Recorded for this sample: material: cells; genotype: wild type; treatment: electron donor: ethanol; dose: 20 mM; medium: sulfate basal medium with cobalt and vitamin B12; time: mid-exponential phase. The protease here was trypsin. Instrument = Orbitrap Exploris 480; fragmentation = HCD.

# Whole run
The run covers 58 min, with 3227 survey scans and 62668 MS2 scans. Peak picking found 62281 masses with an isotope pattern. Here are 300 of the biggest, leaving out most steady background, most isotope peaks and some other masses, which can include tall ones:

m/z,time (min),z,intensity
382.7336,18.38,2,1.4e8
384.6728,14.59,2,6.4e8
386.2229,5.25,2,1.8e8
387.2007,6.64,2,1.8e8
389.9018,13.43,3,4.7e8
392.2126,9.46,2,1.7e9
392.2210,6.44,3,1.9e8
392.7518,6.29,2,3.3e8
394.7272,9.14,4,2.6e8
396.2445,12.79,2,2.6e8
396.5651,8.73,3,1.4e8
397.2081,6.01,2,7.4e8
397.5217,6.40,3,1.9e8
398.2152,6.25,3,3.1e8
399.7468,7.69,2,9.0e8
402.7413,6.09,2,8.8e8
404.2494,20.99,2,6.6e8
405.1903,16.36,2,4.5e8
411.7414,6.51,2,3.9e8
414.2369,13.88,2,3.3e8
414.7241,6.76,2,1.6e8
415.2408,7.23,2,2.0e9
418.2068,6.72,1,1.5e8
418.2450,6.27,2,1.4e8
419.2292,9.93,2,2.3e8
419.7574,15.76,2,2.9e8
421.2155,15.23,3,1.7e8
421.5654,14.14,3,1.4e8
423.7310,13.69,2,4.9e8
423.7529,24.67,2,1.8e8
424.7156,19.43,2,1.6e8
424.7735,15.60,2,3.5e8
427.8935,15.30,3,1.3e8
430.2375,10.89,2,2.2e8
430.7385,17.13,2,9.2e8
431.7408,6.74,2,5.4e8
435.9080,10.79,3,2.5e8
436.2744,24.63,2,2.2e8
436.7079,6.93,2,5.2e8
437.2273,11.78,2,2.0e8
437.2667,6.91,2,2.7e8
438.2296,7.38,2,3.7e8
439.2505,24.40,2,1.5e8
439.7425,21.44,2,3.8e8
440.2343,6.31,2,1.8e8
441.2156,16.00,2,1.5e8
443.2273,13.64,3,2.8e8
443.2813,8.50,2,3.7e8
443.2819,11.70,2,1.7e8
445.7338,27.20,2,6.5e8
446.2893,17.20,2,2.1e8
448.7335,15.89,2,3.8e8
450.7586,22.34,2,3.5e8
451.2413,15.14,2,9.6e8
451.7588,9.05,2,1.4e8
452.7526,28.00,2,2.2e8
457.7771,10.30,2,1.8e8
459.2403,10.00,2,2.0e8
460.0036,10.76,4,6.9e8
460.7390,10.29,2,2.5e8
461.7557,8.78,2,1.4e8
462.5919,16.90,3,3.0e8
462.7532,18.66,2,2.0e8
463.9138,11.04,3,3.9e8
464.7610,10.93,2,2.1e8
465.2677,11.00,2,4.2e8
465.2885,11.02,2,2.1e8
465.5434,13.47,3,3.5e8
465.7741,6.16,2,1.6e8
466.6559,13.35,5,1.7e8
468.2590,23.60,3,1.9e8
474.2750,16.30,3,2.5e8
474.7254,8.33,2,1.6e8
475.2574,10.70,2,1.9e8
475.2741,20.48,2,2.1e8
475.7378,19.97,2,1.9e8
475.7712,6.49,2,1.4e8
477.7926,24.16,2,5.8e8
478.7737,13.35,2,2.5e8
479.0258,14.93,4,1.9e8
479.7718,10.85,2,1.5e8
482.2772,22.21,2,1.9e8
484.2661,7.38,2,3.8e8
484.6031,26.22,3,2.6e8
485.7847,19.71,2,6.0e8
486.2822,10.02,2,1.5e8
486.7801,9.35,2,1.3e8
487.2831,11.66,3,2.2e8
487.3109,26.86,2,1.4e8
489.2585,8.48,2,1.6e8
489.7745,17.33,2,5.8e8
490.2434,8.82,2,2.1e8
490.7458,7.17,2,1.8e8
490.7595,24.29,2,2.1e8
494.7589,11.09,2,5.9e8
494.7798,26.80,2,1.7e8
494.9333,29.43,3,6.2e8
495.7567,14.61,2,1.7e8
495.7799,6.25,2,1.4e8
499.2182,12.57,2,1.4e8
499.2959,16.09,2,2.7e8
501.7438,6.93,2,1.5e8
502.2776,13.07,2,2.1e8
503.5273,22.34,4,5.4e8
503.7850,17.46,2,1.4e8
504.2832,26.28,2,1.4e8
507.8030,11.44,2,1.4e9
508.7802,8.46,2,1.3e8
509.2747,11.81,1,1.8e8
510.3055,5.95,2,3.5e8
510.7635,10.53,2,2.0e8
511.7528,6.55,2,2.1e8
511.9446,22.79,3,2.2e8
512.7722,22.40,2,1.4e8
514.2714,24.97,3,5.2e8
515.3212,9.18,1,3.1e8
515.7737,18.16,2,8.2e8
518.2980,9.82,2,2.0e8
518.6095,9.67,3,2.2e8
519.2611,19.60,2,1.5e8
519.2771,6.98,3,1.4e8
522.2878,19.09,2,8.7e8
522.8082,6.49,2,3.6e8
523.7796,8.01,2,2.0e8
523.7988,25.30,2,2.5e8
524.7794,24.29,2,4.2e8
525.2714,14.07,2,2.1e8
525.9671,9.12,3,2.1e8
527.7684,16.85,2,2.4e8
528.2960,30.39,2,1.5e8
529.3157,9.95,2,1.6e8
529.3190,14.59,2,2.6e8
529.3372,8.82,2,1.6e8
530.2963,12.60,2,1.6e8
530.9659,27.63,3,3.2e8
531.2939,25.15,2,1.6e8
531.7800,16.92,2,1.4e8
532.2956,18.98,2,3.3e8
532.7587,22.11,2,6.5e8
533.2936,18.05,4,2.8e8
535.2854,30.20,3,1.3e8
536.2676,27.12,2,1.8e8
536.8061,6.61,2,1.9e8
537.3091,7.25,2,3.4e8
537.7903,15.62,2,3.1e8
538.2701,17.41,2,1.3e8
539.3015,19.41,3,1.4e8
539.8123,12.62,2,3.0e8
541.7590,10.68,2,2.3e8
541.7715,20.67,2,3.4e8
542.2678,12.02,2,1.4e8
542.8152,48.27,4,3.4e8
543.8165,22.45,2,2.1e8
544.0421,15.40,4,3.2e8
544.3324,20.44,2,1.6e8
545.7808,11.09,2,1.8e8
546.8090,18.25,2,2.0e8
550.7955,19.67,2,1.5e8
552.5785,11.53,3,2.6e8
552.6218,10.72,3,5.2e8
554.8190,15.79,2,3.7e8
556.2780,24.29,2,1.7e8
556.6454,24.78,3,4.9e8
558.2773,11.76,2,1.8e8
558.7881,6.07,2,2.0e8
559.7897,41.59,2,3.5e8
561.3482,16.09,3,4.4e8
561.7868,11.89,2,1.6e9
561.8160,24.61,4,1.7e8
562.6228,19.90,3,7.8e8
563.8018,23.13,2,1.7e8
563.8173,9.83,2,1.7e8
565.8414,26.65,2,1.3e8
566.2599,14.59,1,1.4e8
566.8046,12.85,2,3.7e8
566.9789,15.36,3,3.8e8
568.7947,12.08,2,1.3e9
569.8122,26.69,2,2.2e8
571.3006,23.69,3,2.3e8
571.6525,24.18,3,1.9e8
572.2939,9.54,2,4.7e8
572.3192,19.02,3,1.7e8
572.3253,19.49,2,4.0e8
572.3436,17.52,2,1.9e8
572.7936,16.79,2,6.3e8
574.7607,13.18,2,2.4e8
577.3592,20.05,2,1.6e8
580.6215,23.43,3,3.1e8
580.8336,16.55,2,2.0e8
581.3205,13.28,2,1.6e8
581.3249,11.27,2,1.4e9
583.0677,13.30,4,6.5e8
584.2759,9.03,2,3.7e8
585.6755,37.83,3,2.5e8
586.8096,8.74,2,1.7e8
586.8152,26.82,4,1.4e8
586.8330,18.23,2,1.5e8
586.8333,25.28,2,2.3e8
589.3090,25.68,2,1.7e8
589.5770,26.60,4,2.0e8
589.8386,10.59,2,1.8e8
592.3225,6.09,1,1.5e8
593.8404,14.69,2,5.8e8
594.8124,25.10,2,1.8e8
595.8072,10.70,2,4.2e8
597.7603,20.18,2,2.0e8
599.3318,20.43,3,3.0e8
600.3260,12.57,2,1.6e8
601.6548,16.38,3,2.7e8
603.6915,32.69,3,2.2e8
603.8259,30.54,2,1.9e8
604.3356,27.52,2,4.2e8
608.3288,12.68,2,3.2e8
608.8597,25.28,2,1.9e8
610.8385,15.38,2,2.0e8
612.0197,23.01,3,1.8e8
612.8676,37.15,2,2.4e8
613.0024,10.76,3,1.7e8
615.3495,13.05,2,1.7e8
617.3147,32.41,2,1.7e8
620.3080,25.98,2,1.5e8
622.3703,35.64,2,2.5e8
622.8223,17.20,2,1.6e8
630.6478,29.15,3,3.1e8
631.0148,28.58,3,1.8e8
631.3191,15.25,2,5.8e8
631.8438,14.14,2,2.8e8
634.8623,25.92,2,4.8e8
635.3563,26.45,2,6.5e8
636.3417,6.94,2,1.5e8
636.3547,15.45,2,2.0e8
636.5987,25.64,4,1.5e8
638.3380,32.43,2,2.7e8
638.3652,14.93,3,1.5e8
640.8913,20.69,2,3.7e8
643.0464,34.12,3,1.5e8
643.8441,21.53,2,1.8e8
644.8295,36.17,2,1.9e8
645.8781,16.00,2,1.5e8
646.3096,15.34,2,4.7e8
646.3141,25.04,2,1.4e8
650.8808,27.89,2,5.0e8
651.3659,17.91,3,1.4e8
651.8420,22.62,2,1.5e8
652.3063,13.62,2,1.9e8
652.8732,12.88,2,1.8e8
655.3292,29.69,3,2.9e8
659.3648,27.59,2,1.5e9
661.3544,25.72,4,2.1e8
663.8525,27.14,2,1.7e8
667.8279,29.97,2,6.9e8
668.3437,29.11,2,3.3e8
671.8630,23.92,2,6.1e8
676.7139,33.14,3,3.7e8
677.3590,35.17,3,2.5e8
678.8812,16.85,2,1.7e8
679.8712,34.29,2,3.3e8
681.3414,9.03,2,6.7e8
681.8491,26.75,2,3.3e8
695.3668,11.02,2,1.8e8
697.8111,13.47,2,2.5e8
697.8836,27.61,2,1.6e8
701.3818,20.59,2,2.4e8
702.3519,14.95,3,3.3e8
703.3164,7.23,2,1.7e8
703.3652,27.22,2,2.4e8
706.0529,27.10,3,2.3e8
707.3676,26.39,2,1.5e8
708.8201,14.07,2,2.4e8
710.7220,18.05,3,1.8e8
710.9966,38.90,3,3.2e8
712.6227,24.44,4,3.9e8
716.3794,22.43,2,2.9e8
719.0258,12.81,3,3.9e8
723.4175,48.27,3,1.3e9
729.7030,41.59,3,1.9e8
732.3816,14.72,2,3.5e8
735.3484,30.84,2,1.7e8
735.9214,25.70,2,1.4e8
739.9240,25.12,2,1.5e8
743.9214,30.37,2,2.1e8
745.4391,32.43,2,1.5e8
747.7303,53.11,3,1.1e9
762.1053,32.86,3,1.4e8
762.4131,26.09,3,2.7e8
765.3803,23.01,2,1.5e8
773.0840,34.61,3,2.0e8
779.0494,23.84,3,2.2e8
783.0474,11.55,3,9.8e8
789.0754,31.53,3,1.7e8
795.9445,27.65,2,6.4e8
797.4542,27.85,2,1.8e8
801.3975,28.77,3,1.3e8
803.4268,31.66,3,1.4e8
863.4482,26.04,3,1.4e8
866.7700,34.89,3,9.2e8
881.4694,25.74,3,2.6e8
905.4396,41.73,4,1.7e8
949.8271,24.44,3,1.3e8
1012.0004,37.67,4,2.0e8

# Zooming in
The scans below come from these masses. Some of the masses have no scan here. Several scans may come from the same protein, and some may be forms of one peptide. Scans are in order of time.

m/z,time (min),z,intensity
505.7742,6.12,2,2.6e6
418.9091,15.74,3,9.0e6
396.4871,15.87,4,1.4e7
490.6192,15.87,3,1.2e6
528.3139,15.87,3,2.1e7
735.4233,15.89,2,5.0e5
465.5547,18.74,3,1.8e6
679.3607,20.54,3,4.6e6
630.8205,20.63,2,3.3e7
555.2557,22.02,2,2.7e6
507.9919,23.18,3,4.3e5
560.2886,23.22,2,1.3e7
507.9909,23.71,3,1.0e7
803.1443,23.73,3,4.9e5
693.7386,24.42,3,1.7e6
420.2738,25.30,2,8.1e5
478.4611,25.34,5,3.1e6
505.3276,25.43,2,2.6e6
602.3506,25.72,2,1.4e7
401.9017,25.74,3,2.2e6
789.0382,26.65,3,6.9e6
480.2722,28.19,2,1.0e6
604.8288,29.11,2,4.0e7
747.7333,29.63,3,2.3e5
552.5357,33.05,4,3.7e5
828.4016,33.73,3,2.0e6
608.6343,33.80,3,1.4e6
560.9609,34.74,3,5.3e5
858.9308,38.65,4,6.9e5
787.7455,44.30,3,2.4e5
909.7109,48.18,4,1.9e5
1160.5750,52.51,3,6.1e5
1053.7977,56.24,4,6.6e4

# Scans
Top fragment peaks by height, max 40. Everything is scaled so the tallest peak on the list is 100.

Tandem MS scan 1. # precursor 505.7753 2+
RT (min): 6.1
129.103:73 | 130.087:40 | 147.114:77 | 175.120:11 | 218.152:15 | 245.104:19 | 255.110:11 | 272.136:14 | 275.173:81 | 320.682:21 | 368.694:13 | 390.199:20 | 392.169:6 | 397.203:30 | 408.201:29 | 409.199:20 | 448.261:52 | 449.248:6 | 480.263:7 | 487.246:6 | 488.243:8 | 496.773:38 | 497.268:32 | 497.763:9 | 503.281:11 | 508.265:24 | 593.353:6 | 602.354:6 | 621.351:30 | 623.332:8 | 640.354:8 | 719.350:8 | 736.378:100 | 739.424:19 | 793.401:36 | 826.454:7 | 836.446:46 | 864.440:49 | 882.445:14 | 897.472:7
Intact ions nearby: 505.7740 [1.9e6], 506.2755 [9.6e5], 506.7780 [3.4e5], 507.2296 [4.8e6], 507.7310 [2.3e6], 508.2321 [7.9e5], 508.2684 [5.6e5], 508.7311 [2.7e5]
Hits:
1) DRHVLDGAK (confidence 99%)
Annotated peaks:
736.38	b6
275.17	y3
147.11	y1
129.10	y1-H2O
448.26	y8^2
864.44	b8
836.45	a8
130.09	y1-NH3
496.77	parent-H2O^2
793.40	b7
497.27	parent-NH3^2
621.35	b5
397.20	b7^2
508.27	b4
409.20	b3
390.20	y4
739.42	y7
218.15	y2
272.14	b2
368.69	b6^2
255.11	b2-NH3
503.28	y5
719.35	b6-NH3
602.35	y6
593.35	a5
392.17	b3-NH3

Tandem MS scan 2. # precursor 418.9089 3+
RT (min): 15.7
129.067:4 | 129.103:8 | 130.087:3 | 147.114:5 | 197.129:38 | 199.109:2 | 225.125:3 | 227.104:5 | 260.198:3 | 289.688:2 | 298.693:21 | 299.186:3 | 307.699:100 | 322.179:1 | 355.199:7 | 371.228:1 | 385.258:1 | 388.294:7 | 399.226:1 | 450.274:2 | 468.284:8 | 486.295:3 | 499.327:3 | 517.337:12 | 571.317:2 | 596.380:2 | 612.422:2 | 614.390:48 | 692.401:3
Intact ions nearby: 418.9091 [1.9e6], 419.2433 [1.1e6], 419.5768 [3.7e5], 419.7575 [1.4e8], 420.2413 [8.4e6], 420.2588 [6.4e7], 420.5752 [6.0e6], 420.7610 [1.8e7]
Hits:
1) IDEEGVVKPLR (confidence 90%)
Annotated peaks:
571.32	y10^2
612.42	y5
385.26	y3

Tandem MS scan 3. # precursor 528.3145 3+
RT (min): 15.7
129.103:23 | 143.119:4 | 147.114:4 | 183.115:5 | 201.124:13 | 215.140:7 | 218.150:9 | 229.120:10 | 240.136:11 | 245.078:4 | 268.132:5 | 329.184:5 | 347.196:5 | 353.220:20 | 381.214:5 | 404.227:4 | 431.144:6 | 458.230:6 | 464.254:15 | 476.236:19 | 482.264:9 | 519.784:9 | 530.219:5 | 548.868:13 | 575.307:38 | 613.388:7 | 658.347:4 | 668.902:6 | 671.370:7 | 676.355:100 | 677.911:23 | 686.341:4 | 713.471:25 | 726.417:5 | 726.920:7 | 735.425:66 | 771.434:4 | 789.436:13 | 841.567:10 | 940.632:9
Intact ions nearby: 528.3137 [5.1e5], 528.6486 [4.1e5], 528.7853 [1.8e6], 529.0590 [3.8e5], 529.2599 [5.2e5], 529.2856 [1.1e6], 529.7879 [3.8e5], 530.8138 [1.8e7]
Against scan 2, the neutral mass is about 328.22 Da heavier. Shifted by that mass, divided by the ion's charge: scan 2's y3 to 713.47 (y6 here), y5 to 940.63 (y8 here), y10^2 to 735.43 (y13^2 here).
Hits:
1) IDEEGVVKPLRVTK (confidence 99%)
Annotated peaks:
735.43	y13^2
713.47	y6
677.91	y12^2
129.10	y1-H2O
201.12	a2
548.87	y10^2
841.57	y7
229.12	b2
940.63	y8
726.92	y13-H2O^2 M+1
613.39	y11^2
431.14	int(DEEG)
668.90	y12-H2O^2
726.42	y13-H2O^2
147.11	y1

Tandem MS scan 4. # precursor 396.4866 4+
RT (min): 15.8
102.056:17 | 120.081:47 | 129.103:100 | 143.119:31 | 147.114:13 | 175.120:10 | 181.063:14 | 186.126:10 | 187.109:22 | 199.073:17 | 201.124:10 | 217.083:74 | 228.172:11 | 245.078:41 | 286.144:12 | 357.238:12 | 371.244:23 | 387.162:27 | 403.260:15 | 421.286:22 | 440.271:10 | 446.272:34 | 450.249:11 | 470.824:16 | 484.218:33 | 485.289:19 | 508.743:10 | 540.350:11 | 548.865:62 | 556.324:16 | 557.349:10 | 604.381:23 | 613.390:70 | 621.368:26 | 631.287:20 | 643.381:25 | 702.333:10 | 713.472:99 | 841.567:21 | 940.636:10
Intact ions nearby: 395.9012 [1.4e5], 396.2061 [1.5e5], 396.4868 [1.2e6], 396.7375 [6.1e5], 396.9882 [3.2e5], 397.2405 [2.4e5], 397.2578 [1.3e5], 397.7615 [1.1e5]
Same neutral mass as scan 3, in a different charge state and at about the same time. The peaks in common include that scan's y1, y6, y7, y8, y10^2 and y11^2.
Hits:
1) IDEEGVVKPLRVTK (confidence 90%)
Annotated peaks:
129.10	y1-H2O
713.47	y6
613.39	y11^2
548.87	y10^2
604.38	y11-H2O^2
421.29	y7^2
841.57	y7
102.06	imm. E
470.82	y8^2
147.11	y1
286.14	int(EGV)
357.24	y6^2
540.35	y10-NH3^2
201.12	a2
940.64	y8

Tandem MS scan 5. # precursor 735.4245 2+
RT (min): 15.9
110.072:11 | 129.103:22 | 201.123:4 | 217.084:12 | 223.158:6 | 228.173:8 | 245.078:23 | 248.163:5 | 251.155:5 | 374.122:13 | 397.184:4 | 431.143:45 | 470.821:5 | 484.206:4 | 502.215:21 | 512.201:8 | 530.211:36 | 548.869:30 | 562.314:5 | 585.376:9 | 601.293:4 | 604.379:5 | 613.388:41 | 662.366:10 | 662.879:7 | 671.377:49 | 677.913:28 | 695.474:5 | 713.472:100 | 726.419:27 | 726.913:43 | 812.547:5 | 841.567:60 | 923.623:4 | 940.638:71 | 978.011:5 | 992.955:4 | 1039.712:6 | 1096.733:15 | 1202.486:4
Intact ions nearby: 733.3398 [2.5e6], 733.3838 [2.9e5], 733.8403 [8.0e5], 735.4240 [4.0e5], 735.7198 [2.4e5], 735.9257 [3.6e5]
Against scan 4, the neutral mass is about 113.08 Da lighter. The two peak together, so the shorter may have broken off the longer in the ion source. Recurring here: that scan's y6, y7, y8, y8^2, y10^2 and y11^2.
Hits:
1) DEEGVVKPLRVTK (confidence 99%)
Annotated peaks:
713.47	y6
940.64	y8
841.57	y7
431.14	b4
726.91	parent-NH3^2
613.39	y11^2
530.21	b5
548.87	y10^2
677.91	y12^2
726.42	parent-H2O^2
245.08	b2
129.10	y1-H2O
502.22	a5
1096.73	y10
374.12	b3
217.08	a2
662.37	b12^2
228.17	int(VK)
512.20	b5-H2O
1039.71	y9
604.38	y11-H2O^2
248.16	y2
470.82	y8^2
562.31	b10^2
201.12	int(VT)
923.62	y8-NH3

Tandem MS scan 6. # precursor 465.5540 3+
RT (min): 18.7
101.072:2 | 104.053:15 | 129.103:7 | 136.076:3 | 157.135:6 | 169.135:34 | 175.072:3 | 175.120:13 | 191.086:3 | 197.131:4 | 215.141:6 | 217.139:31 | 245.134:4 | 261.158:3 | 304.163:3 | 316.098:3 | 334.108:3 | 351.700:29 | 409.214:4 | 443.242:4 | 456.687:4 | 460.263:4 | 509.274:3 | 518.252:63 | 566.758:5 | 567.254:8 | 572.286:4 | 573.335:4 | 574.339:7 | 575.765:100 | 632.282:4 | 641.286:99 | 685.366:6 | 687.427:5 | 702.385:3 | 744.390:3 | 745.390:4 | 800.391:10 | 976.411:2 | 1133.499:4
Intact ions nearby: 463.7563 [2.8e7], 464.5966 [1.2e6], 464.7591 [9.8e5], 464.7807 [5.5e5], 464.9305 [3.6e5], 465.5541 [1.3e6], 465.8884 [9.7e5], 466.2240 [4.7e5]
Hits:
1) IMDSMDLERER (confidence 99%)
Annotated peaks:
575.77	y9^2
641.29	y10^2
518.25	y8^2
217.14	a2
351.70	y5^2
104.05	imm. M
175.12	y1
800.39	y6-NH3
567.25	y9-NH3^2
685.37	y5-NH3
566.76	y9-H2O^2
572.29	y4-NH3
632.28	y10-H2O^2
245.13	b2
443.24	y3-NH3
409.21	y6^2
1133.50	y9-NH3
460.26	y3
334.11	int(MDS)
316.10	int(MDS-H2O)
304.16	y2

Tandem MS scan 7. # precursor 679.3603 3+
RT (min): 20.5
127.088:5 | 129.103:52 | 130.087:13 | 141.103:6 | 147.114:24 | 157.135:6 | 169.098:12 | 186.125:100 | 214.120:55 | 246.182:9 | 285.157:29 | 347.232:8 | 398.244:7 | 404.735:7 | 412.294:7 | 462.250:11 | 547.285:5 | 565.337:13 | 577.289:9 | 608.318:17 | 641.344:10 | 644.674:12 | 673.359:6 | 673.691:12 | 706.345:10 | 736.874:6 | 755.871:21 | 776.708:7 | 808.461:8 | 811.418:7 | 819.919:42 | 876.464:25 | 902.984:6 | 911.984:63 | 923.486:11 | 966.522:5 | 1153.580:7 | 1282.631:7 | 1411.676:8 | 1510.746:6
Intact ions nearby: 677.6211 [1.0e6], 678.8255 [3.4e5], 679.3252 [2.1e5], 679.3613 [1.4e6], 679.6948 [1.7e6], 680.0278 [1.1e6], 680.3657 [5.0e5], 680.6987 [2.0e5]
Hits:
1) NVAIKVEETEDKDAFTVK (confidence 99%)
Annotated peaks:
186.13	a2
911.98	y16^2
214.12	b2
129.10	y1-H2O
819.92	y14^2
285.16	b3
876.46	y15^2
147.11	y1
755.87	y13^2
565.34	y5
130.09	y1-NH3
673.69	parent-NH3^3
923.49	y8
462.25	y8^2
706.35	y12^2
641.34	y17^3
577.29	y10^2
246.18	y2
1411.68	y12
347.23	y3
808.46	y7
1282.63	y11
404.74	y7^2
1153.58	y10
412.29	int(VAIK)
398.24	b4
811.42	y14-NH3^2
902.98	y16-H2O^2
673.36	parent-H2O^3
1510.75	y13
966.52	b9-H2O

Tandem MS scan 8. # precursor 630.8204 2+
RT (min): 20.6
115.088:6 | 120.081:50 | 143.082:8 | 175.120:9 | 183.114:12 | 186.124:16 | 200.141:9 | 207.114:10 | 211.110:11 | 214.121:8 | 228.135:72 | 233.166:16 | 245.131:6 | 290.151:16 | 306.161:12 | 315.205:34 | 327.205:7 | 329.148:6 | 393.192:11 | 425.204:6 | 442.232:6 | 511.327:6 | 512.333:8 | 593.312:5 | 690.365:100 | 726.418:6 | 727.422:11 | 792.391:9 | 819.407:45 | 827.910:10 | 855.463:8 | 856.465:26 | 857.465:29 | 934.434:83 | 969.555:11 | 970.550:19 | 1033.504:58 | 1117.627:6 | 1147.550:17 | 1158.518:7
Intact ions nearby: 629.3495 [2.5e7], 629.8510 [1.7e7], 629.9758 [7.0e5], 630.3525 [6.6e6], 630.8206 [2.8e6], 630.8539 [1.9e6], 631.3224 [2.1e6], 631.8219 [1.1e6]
Hits:
1) INVDEPTVSMR (confidence 99%)
Annotated peaks:
690.37	y6
934.43	y8
228.14	b2
1033.50	y9
819.41	y7
1147.55	y10
186.12	int(NV-CO)
306.16	y2
211.11	b2-NH3
393.19	y3
200.14	a2
175.12	y1
214.12	int(NV)
327.21	b3
329.15	int(NVD)
442.23	b4
425.20	b4-NH3
593.31	y5
Another precursor seems to contribute: AAFIETNPVPAK, charge 2, m/z 629.35; its peaks: b2 143.08, b3 290.15, y3 315.21, y5 511.33, y7 726.42, y8 855.46

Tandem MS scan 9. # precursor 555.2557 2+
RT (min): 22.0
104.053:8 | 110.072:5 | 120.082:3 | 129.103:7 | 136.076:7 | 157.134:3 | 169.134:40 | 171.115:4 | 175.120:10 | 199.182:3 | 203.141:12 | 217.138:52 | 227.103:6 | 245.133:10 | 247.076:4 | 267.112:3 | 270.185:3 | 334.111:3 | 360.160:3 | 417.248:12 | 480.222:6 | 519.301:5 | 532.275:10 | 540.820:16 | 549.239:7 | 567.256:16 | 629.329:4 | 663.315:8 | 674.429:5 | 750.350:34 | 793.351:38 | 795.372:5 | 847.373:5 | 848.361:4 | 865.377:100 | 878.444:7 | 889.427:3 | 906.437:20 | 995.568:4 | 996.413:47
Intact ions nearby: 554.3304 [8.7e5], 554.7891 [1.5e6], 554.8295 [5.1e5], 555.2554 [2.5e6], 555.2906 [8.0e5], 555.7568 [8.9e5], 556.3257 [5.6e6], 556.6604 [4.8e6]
Hits:
1) IMDSMDLER (confidence 99%)
Annotated peaks:
865.38	y7
217.14	a2
996.41	y8
750.35	y6
417.25	y3
532.28	y4
175.12	y1
245.13	b2
104.05	imm. M
663.32	y5
847.37	y7-H2O
247.08	int(MD)
360.16	b3
334.11	int(MDS)

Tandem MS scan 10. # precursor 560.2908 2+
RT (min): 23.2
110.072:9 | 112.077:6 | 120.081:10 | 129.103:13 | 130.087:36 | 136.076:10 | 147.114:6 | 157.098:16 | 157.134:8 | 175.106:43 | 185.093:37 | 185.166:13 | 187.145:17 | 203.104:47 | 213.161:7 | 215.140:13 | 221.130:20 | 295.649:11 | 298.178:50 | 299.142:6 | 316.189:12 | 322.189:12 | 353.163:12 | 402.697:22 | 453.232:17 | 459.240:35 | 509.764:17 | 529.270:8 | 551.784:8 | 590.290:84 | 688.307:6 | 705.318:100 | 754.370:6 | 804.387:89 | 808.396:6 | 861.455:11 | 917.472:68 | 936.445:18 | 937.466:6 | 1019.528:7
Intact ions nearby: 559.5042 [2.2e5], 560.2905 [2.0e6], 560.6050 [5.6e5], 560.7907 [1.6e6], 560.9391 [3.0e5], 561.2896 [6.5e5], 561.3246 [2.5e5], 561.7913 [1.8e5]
Hits:
1) TTLVDHMFR (confidence 99%)
Annotated peaks:
705.32	y5
804.39	y6
590.29	y4
917.47	y7
298.18	b3-H2O
203.10	b2
175.11	a2
185.09	b2-H2O
459.24	y7^2
402.70	y6^2
509.76	y8^2
187.15	int(TL-CO)
453.23	y3
215.14	int(TL)
185.17	int(LV-CO)
316.19	b3
353.16	y5^2
322.19	y2
295.65	y4^2
120.08	imm. F
110.07	imm. H
213.16	int(LV)

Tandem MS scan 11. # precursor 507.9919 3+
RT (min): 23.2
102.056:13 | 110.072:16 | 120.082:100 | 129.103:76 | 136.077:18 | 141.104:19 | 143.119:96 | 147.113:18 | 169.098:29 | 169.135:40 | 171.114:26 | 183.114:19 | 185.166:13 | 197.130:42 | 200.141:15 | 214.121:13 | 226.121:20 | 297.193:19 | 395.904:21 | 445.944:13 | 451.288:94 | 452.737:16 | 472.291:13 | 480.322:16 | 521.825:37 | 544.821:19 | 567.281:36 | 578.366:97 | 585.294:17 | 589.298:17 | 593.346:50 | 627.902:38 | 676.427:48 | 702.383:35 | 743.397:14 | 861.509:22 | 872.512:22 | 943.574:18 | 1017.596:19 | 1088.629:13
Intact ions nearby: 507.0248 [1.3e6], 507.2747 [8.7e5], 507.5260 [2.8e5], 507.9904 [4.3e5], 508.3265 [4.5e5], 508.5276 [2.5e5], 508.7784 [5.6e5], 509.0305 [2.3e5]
Hits:
1) GLPVIVAVNKIDRK (confidence 90%)
Annotated peaks:
578.37	y10^2
143.12	a2
451.29	y12^3
129.10	y1-H2O
676.43	y12^2
627.90	y11^2
521.83	y9^2
171.11	b2
943.57	y8
147.11	y1
480.32	b5
472.29	y8^2

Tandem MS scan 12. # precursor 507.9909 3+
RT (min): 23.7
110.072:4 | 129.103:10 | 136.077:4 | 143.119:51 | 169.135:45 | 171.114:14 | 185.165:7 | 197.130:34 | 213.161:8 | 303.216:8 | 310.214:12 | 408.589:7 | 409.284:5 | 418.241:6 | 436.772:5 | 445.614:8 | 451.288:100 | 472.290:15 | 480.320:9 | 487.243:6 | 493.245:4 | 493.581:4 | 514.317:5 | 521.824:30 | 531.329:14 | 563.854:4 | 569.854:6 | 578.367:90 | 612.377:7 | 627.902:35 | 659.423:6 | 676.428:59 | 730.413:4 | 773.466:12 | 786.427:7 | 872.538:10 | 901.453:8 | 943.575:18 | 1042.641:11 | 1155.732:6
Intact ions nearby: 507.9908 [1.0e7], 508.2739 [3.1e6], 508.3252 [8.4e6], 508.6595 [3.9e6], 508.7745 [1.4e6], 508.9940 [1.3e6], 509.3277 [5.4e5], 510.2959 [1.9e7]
Same precursor as scan 11. The peaks in common include scan 11's b5, y8, y8^2, y9^2, y10^2, y11^2, y12^2 and y12^3.
Hits:
1) GLPVIVAVNKIDRK (confidence 99%)
Annotated peaks:
451.29	y12^3
578.37	y10^2
676.43	y12^2
143.12	a2
169.14	int(PV-CO)
627.90	y11^2
197.13	int(PV)
521.82	y9^2
943.58	y8
472.29	y8^2
171.11	b2
531.33	y4
773.47	y6
310.21	int(LPV)
1042.64	y9
129.10	y1-H2O
872.54	y7
480.32	b5
303.22	y2
213.16	int(VI)
185.17	int(VI-CO)
569.85	y10-NH3^2
418.24	y3
1155.73	y10
659.42	y5
409.28	int(PVIV)
436.77	y7^2

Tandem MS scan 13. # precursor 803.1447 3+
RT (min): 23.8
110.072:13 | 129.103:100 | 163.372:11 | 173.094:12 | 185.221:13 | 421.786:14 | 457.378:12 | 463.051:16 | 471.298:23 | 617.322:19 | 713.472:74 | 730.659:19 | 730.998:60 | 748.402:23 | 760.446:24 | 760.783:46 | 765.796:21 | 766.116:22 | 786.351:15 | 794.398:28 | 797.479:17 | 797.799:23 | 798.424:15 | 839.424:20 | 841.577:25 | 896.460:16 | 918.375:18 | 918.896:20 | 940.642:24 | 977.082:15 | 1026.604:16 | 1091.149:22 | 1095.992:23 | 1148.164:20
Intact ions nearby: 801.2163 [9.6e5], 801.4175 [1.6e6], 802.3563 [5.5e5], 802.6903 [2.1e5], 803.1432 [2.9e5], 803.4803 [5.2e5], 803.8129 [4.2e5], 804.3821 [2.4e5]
Relative to scan 3, the neutral mass is about 824.49 Da heavier. The peaks in common include that scan's y6, y7 and y8.
Hits:
1) INQTLVRIDEEGVVKPLRVTK (confidence 60%)
Annotated peaks:
129.10	y1-H2O
713.47	y6
841.58	y7
940.64	y8
797.48	parent-NH3^3
1026.60	y18^2

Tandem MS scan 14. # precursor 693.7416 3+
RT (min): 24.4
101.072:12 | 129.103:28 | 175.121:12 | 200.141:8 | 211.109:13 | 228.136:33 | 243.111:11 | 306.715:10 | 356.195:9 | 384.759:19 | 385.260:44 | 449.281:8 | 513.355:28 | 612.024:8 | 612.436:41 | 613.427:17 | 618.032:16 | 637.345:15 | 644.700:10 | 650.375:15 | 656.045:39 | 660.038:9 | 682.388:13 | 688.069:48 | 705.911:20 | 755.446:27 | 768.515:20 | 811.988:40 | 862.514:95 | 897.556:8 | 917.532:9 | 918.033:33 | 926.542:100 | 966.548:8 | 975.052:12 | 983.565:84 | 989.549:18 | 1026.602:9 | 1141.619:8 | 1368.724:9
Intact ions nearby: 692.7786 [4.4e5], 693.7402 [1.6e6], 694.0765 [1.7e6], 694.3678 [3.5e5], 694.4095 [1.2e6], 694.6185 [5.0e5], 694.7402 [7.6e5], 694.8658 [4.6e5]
Hits:
1) INQTLVRIDEEGVVKPLR (confidence 99%)
Annotated peaks:
926.54	y16^2
862.51	y15^2
983.57	y17^2
688.07	parent-NH3^3
385.26	y3
811.99	y14^2
656.05	y17^3
228.14	b2
918.03	y16-NH3^2
513.36	y4
755.45	y13^2
768.52	y7
705.91	y12^2
384.76	y7^2
618.03	y16^3
211.11	b2-NH3
175.12	y1
101.07	imm. Q
975.05	y17-NH3^2
243.11	int(NQ)
306.72	y5^2
356.20	b3
1368.72	b12
1026.60	y9
917.53	y16-H2O^2
1141.62	y10
449.28	y8^2
200.14	a2
897.56	y8

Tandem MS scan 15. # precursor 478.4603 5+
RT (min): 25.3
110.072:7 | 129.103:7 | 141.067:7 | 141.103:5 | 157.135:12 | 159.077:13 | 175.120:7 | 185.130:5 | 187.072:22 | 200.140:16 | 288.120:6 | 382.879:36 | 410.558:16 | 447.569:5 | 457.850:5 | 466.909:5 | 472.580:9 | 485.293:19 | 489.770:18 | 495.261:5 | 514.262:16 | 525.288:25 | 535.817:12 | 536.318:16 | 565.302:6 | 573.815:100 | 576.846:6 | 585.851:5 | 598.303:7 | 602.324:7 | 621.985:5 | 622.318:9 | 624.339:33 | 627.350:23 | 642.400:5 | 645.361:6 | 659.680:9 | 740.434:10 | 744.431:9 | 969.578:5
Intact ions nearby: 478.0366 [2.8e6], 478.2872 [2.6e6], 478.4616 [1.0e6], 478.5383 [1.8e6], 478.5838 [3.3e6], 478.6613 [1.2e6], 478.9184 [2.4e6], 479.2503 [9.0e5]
Hits:
1) NIAIIAHVDHGKTTLVDHMFR (confidence 90%)
Annotated peaks:
624.34	y10^2
200.14	a2
659.68	y17^3
622.32	y16^3 M+1
175.12	y1
110.07	imm. H
598.30	y15^3
621.99	y16^3
Another precursor seems to contribute: LRDEILVTPKVELVER, charge 4, m/z 478.04; its peaks: b4 514.26, b5 627.35, y5 645.36, b6 740.43, y6 744.43, y8 969.58

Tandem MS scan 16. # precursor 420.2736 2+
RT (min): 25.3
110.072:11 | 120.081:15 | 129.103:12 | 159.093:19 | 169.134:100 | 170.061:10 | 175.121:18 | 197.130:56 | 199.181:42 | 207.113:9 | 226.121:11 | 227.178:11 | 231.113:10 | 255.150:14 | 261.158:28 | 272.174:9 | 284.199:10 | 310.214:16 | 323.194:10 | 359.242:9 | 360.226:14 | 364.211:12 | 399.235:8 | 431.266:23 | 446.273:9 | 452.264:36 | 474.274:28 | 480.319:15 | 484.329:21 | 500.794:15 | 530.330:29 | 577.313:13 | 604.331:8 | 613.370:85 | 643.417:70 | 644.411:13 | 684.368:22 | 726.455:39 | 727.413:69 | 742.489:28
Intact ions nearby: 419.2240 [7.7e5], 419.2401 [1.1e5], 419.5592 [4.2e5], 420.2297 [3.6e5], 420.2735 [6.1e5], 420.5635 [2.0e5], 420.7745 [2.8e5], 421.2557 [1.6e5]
Hits:
1) PVIVAVNK (confidence 99%)
Annotated peaks:
169.13	a2
643.42	y6
197.13	b2
530.33	y5
261.16	y2
742.49	y7
431.27	y4
310.21	b3
480.32	b5
360.23	y3
129.10	y1-H2O
284.20	int(IVA)

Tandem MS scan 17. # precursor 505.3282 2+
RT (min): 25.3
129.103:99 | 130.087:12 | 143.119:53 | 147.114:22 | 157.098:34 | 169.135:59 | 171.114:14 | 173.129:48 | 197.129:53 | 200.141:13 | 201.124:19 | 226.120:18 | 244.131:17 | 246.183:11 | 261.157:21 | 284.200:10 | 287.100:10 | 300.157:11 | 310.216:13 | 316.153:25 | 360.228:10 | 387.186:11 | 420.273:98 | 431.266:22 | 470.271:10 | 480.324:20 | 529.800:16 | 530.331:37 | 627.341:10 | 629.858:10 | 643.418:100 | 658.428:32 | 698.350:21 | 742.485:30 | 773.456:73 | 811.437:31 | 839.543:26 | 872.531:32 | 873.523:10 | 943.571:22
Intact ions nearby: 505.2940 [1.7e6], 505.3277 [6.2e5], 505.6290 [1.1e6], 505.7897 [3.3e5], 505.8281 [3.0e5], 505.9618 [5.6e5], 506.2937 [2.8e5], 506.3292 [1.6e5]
Compared with scan 16, the neutral mass is about 170.11 Da heavier. Shared peaks include scan 16's y2, y3, y4, y5, y6 and y7. Shifted by that mass: scan 16's b3 to 480.32 (b5 here).
Hits:
1) GLPVIVAVNK (confidence 99%)
Annotated peaks:
643.42	y6
129.10	y1-H2O
420.27	y8^2
169.14	int(PV-CO)
197.13	int(PV)
143.12	a2
530.33	y5
742.49	y7
839.54	y8
431.27	y4
147.11	y1
261.16	y2
480.32	b5
244.13	y2-NH3
171.11	b2
310.22	int(LPV)
130.09	y1-NH3
360.23	y3
284.20	int(IVA)

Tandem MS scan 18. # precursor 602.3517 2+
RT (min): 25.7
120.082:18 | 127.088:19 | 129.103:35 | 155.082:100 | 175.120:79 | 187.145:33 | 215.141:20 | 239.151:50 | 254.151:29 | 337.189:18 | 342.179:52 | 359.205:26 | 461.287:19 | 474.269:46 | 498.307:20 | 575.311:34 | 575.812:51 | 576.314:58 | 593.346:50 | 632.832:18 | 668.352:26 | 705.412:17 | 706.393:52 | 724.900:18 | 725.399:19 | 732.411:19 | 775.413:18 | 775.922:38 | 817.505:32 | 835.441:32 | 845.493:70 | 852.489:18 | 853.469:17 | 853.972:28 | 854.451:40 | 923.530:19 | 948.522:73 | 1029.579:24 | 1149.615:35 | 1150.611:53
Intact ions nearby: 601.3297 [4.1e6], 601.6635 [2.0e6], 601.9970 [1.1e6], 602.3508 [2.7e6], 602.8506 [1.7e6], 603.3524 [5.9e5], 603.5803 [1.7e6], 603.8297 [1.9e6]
Hits:
1) VRLEFSIPSR (confidence 99%)
Annotated peaks:
175.12	y1
948.52	y8
845.49	b7
342.18	y3-NH3
706.39	y6
593.35	parent-H2O^2
239.15	b2-NH3
835.44	y7
359.21	y3
1029.58	b9
498.31	b4
732.41	b6
120.08	imm. F

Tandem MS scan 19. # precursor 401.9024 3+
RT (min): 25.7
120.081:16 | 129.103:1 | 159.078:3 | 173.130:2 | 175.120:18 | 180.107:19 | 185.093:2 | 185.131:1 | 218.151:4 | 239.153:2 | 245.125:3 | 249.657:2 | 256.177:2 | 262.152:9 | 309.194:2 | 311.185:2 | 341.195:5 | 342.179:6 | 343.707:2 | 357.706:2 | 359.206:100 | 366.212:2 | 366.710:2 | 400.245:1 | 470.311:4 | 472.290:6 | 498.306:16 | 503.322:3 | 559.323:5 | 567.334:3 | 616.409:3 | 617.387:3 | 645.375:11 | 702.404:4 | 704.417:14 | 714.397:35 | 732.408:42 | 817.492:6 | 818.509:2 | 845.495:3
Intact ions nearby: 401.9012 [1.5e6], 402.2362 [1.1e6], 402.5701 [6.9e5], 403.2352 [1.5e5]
Same neutral mass as scan 18, at another charge and at about the same time. Shared peaks include that scan's b4, b6, b7, y1 and y3.
Hits:
1) VRLEFSIPSR (confidence 99%)
Annotated peaks:
359.21	y3
732.41	b6
714.40	b6-H2O
180.11	y3^2
175.12	y1
498.31	b4
120.08	imm. F
704.42	a6
645.38	b5
262.15	y2
472.29	y4
342.18	y3-NH3
817.49	a7
341.20	y3-H2O
559.32	y5
470.31	a4
845.50	b7
245.13	y2-NH3
366.71	b6^2
239.15	b2-NH3
357.71	b6-H2O^2
249.66	b4^2
256.18	b2
185.09	int(PS)

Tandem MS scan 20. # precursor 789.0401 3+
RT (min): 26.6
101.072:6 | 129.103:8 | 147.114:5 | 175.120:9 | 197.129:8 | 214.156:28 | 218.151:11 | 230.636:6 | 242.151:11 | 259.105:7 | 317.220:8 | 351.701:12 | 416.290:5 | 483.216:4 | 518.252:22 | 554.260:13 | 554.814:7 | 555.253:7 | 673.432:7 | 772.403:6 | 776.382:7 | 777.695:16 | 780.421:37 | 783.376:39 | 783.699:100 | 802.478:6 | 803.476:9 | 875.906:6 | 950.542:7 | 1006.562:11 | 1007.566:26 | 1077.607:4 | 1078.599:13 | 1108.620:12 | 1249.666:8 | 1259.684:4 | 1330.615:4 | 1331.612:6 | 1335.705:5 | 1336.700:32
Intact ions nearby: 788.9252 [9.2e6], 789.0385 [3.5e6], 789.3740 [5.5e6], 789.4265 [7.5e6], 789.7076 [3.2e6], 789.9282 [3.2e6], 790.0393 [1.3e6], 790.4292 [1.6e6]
Compared with scan 6, the neutral mass is about 970.46 Da heavier. The peaks in common include scan 6's y1, y5^2 and y8^2.
Hits:
1) QNQEVTDRIMDSMDLERER (confidence 60%)
Annotated peaks:
518.25	y8^2
351.70	y5^2
175.12	y1
101.07	a1
1331.61	b11 M+1
230.64	y3^2
1330.62	b11
Another precursor seems to contribute: QISGNAGFEGSIVVAK, charge 2, m/z 788.92; its peaks: y1 147.11, y2 218.15, b2 242.15, y3 317.22, y4 416.29, y7 673.43, y10 1006.56, y11 1077.61, y14 1335.71

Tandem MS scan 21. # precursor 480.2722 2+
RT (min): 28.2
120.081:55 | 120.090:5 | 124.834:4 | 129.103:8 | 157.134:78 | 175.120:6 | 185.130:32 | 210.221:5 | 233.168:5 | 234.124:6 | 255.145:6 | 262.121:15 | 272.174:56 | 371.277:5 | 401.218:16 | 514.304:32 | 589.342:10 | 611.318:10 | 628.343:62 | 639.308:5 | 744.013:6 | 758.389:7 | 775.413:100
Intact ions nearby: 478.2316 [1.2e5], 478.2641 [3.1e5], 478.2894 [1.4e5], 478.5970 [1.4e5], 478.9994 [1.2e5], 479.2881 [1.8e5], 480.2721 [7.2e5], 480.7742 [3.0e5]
Hits:
1) ALFNLEPR (confidence 99%)
Annotated peaks:
775.41	y6
157.13	a2
628.34	y5
272.17	y2
120.08	imm. F
185.13	b2
514.30	y4
401.22	y3
262.12	int(FN)
611.32	y5-NH3
758.39	y6-NH3
175.12	y1
234.12	int(FN-CO)
255.15	y2-NH3

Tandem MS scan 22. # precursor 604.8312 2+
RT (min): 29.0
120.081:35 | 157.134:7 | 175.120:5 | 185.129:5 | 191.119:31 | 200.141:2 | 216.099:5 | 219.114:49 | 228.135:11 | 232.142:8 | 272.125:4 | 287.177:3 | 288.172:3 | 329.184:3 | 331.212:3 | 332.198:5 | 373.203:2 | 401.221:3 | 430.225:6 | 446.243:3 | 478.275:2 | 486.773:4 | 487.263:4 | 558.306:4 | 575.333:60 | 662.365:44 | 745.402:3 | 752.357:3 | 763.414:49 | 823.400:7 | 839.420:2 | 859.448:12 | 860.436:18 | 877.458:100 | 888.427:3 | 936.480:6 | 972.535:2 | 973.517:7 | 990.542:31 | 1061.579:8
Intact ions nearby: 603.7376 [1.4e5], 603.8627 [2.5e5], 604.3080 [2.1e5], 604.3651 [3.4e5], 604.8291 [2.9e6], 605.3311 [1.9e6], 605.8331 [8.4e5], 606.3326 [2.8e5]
Hits:
1) FAINTSPFVGR (confidence 99%)
Annotated peaks:
877.46	y8
575.33	y5
219.11	b2
763.41	y7
662.37	y6
120.08	imm. F
191.12	a2
990.54	y9
860.44	b8-H2O
859.45	y8-H2O
228.14	int(IN)
232.14	y2
1061.58	y10
973.52	y9-NH3
157.13	int(AI-CO)
430.23	y8-H2O^2
216.10	int(NT)
175.12	y1
332.20	b3
185.13	int(AI)
487.26	y9-NH3^2
486.77	y9-H2O^2
558.31	y5-NH3
329.18	int(INT)
331.21	y3
401.22	int(PFVG)
288.17	y5^2
446.24	b4
745.40	y7-H2O
373.20	y7-H2O^2
200.14	int(IN-CO)
478.28	y4
972.54	y9-H2O

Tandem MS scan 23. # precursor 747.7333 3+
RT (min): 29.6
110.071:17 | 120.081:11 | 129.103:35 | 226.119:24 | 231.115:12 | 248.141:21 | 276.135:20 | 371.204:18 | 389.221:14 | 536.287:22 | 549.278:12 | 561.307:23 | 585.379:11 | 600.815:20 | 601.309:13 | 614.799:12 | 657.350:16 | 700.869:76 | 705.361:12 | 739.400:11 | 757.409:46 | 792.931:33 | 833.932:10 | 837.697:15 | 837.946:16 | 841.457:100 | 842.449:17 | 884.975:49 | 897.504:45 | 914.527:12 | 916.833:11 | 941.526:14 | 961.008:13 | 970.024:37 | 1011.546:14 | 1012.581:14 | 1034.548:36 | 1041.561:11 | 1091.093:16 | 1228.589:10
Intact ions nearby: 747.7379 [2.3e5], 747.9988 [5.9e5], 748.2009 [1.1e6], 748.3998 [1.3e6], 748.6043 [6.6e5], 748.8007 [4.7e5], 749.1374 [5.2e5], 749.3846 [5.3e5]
Hits:
1) ALHFVREDEMVEVTPLSIR (confidence 60%)
Annotated peaks:
897.50	y8-NH3
110.07	imm. H
614.80	b10^2
549.28	b9^2
585.38	y5
120.08	imm. F
1228.59	b10

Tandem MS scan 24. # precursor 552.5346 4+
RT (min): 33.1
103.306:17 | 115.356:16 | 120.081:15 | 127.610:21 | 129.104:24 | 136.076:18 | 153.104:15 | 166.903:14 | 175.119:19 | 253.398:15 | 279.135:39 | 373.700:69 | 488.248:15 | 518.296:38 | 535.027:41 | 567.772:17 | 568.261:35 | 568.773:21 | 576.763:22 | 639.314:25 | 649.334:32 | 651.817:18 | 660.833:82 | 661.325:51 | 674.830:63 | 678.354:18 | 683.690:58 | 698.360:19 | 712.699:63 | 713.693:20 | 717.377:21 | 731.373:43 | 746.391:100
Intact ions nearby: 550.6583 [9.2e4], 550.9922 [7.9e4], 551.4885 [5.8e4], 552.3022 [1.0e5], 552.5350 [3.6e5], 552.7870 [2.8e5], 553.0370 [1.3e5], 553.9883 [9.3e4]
Hits:
1) ASGKDENVILSPVLPMTLER with a calcium ion in place of two protons (+37.947 Da) (unlocalised) (confidence 40%)
Annotated peaks:
746.39	y6
373.70	y6^2
674.83	b13^2
712.70	y19^3
683.69	y18^3
731.37	b14^2
518.30	y4
568.26	b11-NH3^2
649.33	y5
576.76	b11^2
175.12	y1

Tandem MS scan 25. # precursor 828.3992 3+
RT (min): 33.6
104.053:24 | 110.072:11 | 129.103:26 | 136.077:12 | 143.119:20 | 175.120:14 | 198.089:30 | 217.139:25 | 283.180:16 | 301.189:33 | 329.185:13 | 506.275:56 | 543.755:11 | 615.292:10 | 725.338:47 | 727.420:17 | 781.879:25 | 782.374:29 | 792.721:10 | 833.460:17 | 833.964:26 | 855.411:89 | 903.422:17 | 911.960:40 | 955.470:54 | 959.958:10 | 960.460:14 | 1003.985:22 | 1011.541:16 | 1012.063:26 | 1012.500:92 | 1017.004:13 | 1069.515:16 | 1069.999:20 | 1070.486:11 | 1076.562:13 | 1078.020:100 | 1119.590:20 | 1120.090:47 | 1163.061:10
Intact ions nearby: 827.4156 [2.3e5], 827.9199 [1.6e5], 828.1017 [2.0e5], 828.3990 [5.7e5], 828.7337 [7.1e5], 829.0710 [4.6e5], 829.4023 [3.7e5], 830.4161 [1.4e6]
Hits:
1) GTGIMNSIFLGYEEHRGDFPSR (confidence 99%)
Annotated peaks:
1078.02	y18^2
1012.50	y17^2
855.41	y14^2
506.28	y4
955.47	y16^2
725.34	y12^2
911.96	y15^2
301.19	a4
198.09	b3-H2O
782.37	y13^2 M+1
781.88	y13^2
104.05	imm. M
1003.99	y17-NH3^2
1069.52	y18-NH3^2
175.12	y1
329.19	b4
136.08	imm. Y
110.07	imm. H
615.29	y10^2
1163.06	y20^2

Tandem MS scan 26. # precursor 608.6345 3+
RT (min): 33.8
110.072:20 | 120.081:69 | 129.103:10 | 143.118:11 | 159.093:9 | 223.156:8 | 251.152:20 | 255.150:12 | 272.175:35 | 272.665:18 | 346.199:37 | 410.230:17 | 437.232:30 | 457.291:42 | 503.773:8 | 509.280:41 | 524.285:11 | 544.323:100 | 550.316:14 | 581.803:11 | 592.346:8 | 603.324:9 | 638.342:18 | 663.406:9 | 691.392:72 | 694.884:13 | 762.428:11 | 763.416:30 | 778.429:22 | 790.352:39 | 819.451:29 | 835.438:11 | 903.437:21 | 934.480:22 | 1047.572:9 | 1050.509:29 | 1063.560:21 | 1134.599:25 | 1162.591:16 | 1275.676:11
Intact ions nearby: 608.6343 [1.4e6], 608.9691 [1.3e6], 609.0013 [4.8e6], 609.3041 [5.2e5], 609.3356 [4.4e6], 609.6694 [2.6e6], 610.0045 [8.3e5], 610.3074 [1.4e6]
Hits:
1) GTGIMNSIFLGYEEHR (confidence 60%)
Annotated peaks:
120.08	imm. F
790.35	y6
1050.51	y8
903.44	y7
110.07	imm. H
Another precursor seems to contribute: WLHLIDLDGAFSGKPR, charge 3, m/z 609.00; its peaks: b3 437.23, y4 457.29, y5 544.32, b4 550.32, y6 691.39, y7 762.43, b6 778.43, y8 819.45, y9 934.48, b9 1063.56, b10 1134.60, y11 1162.59, y12 1275.68

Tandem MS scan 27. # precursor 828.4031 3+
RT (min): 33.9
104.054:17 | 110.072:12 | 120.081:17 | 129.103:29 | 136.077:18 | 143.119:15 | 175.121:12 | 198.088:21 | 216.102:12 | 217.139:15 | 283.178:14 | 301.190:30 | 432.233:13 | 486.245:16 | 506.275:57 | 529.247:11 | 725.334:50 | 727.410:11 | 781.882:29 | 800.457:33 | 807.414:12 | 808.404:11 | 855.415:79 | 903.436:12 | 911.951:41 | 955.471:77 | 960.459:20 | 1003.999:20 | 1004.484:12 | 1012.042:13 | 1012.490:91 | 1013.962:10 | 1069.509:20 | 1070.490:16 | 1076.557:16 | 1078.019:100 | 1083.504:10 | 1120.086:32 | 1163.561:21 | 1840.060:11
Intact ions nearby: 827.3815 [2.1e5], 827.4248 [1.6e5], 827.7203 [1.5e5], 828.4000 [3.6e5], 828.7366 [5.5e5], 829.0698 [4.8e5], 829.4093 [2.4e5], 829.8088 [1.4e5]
Same precursor as scan 25 and at about the same time. Recurring here: scan 25's y4, y12^2, y13^2, y14^2, y15^2, y16^2, y17^2 and y18^2.
Hits:
1) GTGIMNSIFLGYEEHRGDFPSR (confidence 99%)
Annotated peaks:
1078.02	y18^2
1012.49	y17^2
855.42	y14^2
955.47	y16^2
506.28	y4
725.33	y12^2
911.95	y15^2
781.88	y13^2
198.09	b3-H2O
1069.51	y18-NH3^2
1004.00	y17-NH3^2
136.08	imm. Y
104.05	imm. M
120.08	imm. F
486.25	y8^2
216.10	b3
110.07	imm. H
903.44	b16^2
175.12	y1
1083.50	y9-NH3

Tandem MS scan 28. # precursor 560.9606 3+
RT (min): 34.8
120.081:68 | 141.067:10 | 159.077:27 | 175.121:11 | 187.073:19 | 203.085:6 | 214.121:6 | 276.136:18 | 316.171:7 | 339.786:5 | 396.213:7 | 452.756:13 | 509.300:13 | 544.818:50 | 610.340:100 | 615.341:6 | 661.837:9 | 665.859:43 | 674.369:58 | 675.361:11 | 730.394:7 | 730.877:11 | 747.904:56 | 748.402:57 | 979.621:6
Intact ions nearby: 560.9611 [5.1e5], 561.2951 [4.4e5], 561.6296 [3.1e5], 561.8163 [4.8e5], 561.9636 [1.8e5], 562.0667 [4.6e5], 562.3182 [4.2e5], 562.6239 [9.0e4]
Hits:
1) GEFQMAIIVETMRR (confidence 99%)
Annotated peaks:
610.34	y10^2
120.08	imm. F
674.37	y11^2
748.40	y12^2 M+1
747.90	y12^2
544.82	y9^2
665.86	y11-NH3^2
159.08	a2
187.07	b2
276.14	int(FQ)
509.30	y8^2
452.76	y7^2
175.12	y1
396.21	y6^2
316.17	int(MAI)
203.09	int(MA)

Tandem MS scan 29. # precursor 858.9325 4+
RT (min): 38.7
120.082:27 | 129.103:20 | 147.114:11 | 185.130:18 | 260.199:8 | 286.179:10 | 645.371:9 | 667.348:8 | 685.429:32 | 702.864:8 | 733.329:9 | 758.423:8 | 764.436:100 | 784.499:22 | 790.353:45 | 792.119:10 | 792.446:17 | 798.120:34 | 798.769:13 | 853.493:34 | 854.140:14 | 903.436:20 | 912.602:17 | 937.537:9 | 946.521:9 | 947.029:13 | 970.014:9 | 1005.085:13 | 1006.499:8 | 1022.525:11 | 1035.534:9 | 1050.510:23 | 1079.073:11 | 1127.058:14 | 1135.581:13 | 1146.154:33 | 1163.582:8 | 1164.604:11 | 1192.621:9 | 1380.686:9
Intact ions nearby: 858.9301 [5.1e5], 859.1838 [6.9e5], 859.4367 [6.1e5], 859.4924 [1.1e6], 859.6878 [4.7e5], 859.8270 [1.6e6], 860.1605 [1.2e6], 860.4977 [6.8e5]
Hits:
1) GLIGYRDEFLTDTKGTGIMNSIFLGYEEHR (confidence 60%)
Annotated peaks:
790.35	y6
120.08	imm. F
1050.51	y8
903.44	y7
1127.06	b21-NH3^2
1135.58	b21^2
1164.60	b10
733.33	y5
1380.69	b12
1163.58	y9

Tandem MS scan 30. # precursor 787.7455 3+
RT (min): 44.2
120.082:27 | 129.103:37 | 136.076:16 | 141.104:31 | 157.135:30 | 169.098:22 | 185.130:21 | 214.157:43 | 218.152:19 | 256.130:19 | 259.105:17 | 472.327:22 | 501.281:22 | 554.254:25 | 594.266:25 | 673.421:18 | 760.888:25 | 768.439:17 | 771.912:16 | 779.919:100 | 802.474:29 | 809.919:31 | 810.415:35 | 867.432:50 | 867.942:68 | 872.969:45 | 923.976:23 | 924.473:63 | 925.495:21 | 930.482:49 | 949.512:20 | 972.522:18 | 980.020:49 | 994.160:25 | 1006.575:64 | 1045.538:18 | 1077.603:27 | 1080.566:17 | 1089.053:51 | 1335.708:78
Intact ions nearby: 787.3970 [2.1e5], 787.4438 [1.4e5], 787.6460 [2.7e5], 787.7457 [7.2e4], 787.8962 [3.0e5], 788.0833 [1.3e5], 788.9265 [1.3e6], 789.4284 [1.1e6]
Hits:
1) ALSMVDGAVLLVDASEGPLPQTR with a sodium ion in place of a proton (+21.982 Da) (unlocalised) (confidence 40%)
Annotated peaks:
1089.05	y21^2
980.02	y19^2
930.48	y18^2
872.97	y17^2
157.14	a2
501.28	y4
185.13	b2
1045.54	y20^2
768.44	y7

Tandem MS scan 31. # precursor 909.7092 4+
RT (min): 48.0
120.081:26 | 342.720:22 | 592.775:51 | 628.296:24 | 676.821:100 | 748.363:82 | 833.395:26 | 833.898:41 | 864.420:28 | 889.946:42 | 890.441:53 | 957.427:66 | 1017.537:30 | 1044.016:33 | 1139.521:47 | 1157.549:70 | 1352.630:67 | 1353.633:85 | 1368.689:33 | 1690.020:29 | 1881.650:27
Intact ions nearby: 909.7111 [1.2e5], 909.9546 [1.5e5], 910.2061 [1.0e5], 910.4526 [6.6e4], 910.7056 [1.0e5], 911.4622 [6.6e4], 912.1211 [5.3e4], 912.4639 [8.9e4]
Hits:
1) RELEGEGADLSPLFETILAEIPAPSHDPSEPYR (confidence 90%)
Annotated peaks:
676.82	y12^2
1353.63	y12 M+1
748.36	y6
1157.55	b11
1352.63	y12
957.43	b9
890.44	y16^2 M+1
592.78	y10^2
1139.52	b11-H2O
889.95	y16^2
833.90	y15^2 M+1
864.42	b16-NH3^2
833.40	y15^2
120.08	imm. F
628.30	y11^2

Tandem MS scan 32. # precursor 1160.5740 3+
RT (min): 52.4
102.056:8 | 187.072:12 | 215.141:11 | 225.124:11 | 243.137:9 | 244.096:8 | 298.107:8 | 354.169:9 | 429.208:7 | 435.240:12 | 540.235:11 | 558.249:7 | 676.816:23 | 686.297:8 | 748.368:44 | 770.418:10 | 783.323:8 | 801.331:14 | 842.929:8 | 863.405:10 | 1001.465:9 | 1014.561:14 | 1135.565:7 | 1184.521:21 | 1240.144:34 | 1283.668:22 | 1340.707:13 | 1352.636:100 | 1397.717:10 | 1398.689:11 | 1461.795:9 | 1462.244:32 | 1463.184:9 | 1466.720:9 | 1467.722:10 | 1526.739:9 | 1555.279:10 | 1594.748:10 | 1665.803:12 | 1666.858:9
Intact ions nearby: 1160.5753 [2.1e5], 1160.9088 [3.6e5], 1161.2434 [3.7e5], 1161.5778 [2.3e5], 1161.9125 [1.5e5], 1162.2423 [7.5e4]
Against scan 31, this peptide measures about 156.11 Da lighter. Shared peaks include scan 31's y6, y12 and y12^2. Moved by the same mass: that scan's b9 to 801.33 (b8 here).
Hits:
1) ELEGEGADLSPLFETILAEIPAPSHDPSEPYR (confidence 90%)
Annotated peaks:
1352.64	y12
748.37	y6
1240.14	y22^2
676.82	y12^2
1283.67	y23^2
1184.52	y10
801.33	b8
1665.80	y15
435.24	y3
187.07	int(EG)
225.12	b2-H2O
215.14	a2
540.24	b5-H2O
863.41	y7
1397.72	y25^2
1594.75	y14
1666.86	y31-H2O^2
354.17	b3-H2O
243.14	b2
1001.47	b10
244.10	int(GEG)
783.32	b8-H2O
686.30	b7
102.06	a1
429.21	b4
558.25	b5

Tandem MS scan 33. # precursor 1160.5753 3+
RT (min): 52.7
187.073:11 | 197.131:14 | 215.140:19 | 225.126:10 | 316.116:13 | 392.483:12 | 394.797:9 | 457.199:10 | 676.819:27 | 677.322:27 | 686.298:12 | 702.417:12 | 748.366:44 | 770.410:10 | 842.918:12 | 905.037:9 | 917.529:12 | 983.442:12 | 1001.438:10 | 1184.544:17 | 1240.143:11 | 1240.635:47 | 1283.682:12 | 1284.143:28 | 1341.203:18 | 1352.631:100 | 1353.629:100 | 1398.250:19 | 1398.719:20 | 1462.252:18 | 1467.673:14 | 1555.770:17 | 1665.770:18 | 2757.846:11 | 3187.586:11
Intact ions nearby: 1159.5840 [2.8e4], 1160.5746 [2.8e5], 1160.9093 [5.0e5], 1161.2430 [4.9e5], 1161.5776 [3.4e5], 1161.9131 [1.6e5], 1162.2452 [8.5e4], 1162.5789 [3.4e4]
Same precursor as scan 32 and at about the same time. Shared peaks include that scan's b7, y6, y10, y12, y12^2, y15 and y22^2.
Hits:
1) ELEGEGADLSPLFETILAEIPAPSHDPSEPYR (confidence 60%)
Annotated peaks:
1353.63	y12 M+1
1352.63	y12
748.37	y6
677.32	y12^2 M+1
676.82	y12^2
215.14	a2
1665.77	y15
1184.54	y10
316.12	int(EGE)
686.30	b7
983.44	b10-H2O
1240.14	y22^2
1001.44	b10
225.13	b2-H2O

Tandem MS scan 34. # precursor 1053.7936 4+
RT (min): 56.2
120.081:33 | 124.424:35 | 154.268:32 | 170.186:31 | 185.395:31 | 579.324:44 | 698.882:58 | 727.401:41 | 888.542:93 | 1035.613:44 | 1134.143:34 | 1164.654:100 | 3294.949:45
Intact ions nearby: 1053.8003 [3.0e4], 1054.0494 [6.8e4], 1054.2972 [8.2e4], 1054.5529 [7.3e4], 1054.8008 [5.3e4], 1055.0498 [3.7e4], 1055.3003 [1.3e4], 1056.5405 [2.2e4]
Hits:
1) KDARVEEVLNEIYDLFIDLDASEEQLEFPVLYAIGR (confidence 60%)
Annotated peaks:
1164.65	y10
888.54	y8
698.88	b12^2
1035.61	y9
579.32	y5
120.08	imm. F

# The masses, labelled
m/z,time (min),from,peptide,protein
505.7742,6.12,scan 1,DRHVLDGAK,typA
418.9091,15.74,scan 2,IDEEGVVKPLR,typA
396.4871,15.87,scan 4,IDEEGVVKPLRVTK,typA
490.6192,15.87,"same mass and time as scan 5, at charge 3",DEEGVVKPLRVTK,typA
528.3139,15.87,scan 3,IDEEGVVKPLRVTK,typA
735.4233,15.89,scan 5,DEEGVVKPLRVTK,typA
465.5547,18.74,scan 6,IMDSMDLERER,typA
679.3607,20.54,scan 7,NVAIKVEETEDKDAFTVK,typA
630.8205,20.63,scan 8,INVDEPTVSMR,typA
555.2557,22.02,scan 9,IMDSMDLER,typA
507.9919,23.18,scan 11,GLPVIVAVNKIDRK,typA
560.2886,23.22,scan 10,TTLVDHMFR,typA
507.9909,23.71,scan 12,GLPVIVAVNKIDRK,typA
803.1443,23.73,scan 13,INQTLVRIDEEGVVKPLRVTK (uncertain),"typA, if the peptide is right"
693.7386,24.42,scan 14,INQTLVRIDEEGVVKPLR,typA
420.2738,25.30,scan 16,PVIVAVNK,typA
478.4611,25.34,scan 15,NIAIIAHVDHGKTTLVDHMFR,typA
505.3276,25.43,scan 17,GLPVIVAVNK,typA
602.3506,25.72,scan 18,VRLEFSIPSR,typA
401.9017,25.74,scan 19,VRLEFSIPSR,typA
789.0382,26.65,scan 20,QNQEVTDRIMDSMDLERER (uncertain),"typA, if the peptide is right"
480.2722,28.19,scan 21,ALFNLEPR,typA
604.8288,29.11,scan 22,FAINTSPFVGR,typA
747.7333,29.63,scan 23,ALHFVREDEMVEVTPLSIR (uncertain),"typA, if the peptide is right"
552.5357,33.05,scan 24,"ASGKDENVILSPVLPMTLER plus a calcium ion in place of two protons (+37.947 Da), site not determined (only a guess)","typA, if the peptide is right"
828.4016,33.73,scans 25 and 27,GTGIMNSIFLGYEEHRGDFPSR,typA
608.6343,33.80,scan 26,GTGIMNSIFLGYEEHR (uncertain),"typA, if the peptide is right"
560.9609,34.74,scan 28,GEFQMAIIVETMRR,typA
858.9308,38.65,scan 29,GLIGYRDEFLTDTKGTGIMNSIFLGYEEHR (uncertain),"typA, if the peptide is right"
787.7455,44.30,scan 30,ALSMVDGAVLLVDASEGPLPQTR + a sodium ion in place of a proton (+21.982 Da) (site open) (only a guess),"typA, if the peptide is right"
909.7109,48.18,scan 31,RELEGEGADLSPLFETILAEIPAPSHDPSEPYR,typA
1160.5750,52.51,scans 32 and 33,ELEGEGADLSPLFETILAEIPAPSHDPSEPYR,typA
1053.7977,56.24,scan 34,KDARVEEVLNEIYDLFIDLDASEEQLEFPVLYAIGR (uncertain),"typA, if the peptide is right"

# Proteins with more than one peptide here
- Scans 1, 2, 3, 4, 5, 6, 7, 8, 9, 10, 11, 12, 14, 15, 16, 17, 18, 19, 21, 22, 25, 27, 28, 31 and 32: 21 peptides of Large ribosomal subunit assembly factor BipA (typA, A0A4P6HLH3, Solidesulfovibrio carbinolicus). These scans cover residues 12-32, 47-57, 125-138, 179-211, 238-258, 305-326, 347-364, 367-380, 442-451, 466-487, 504-511 and 600-608 of its 612 residues. Scans 13, 20, 23, 24, 26, 29, 30, 33 and 34 may belong here too.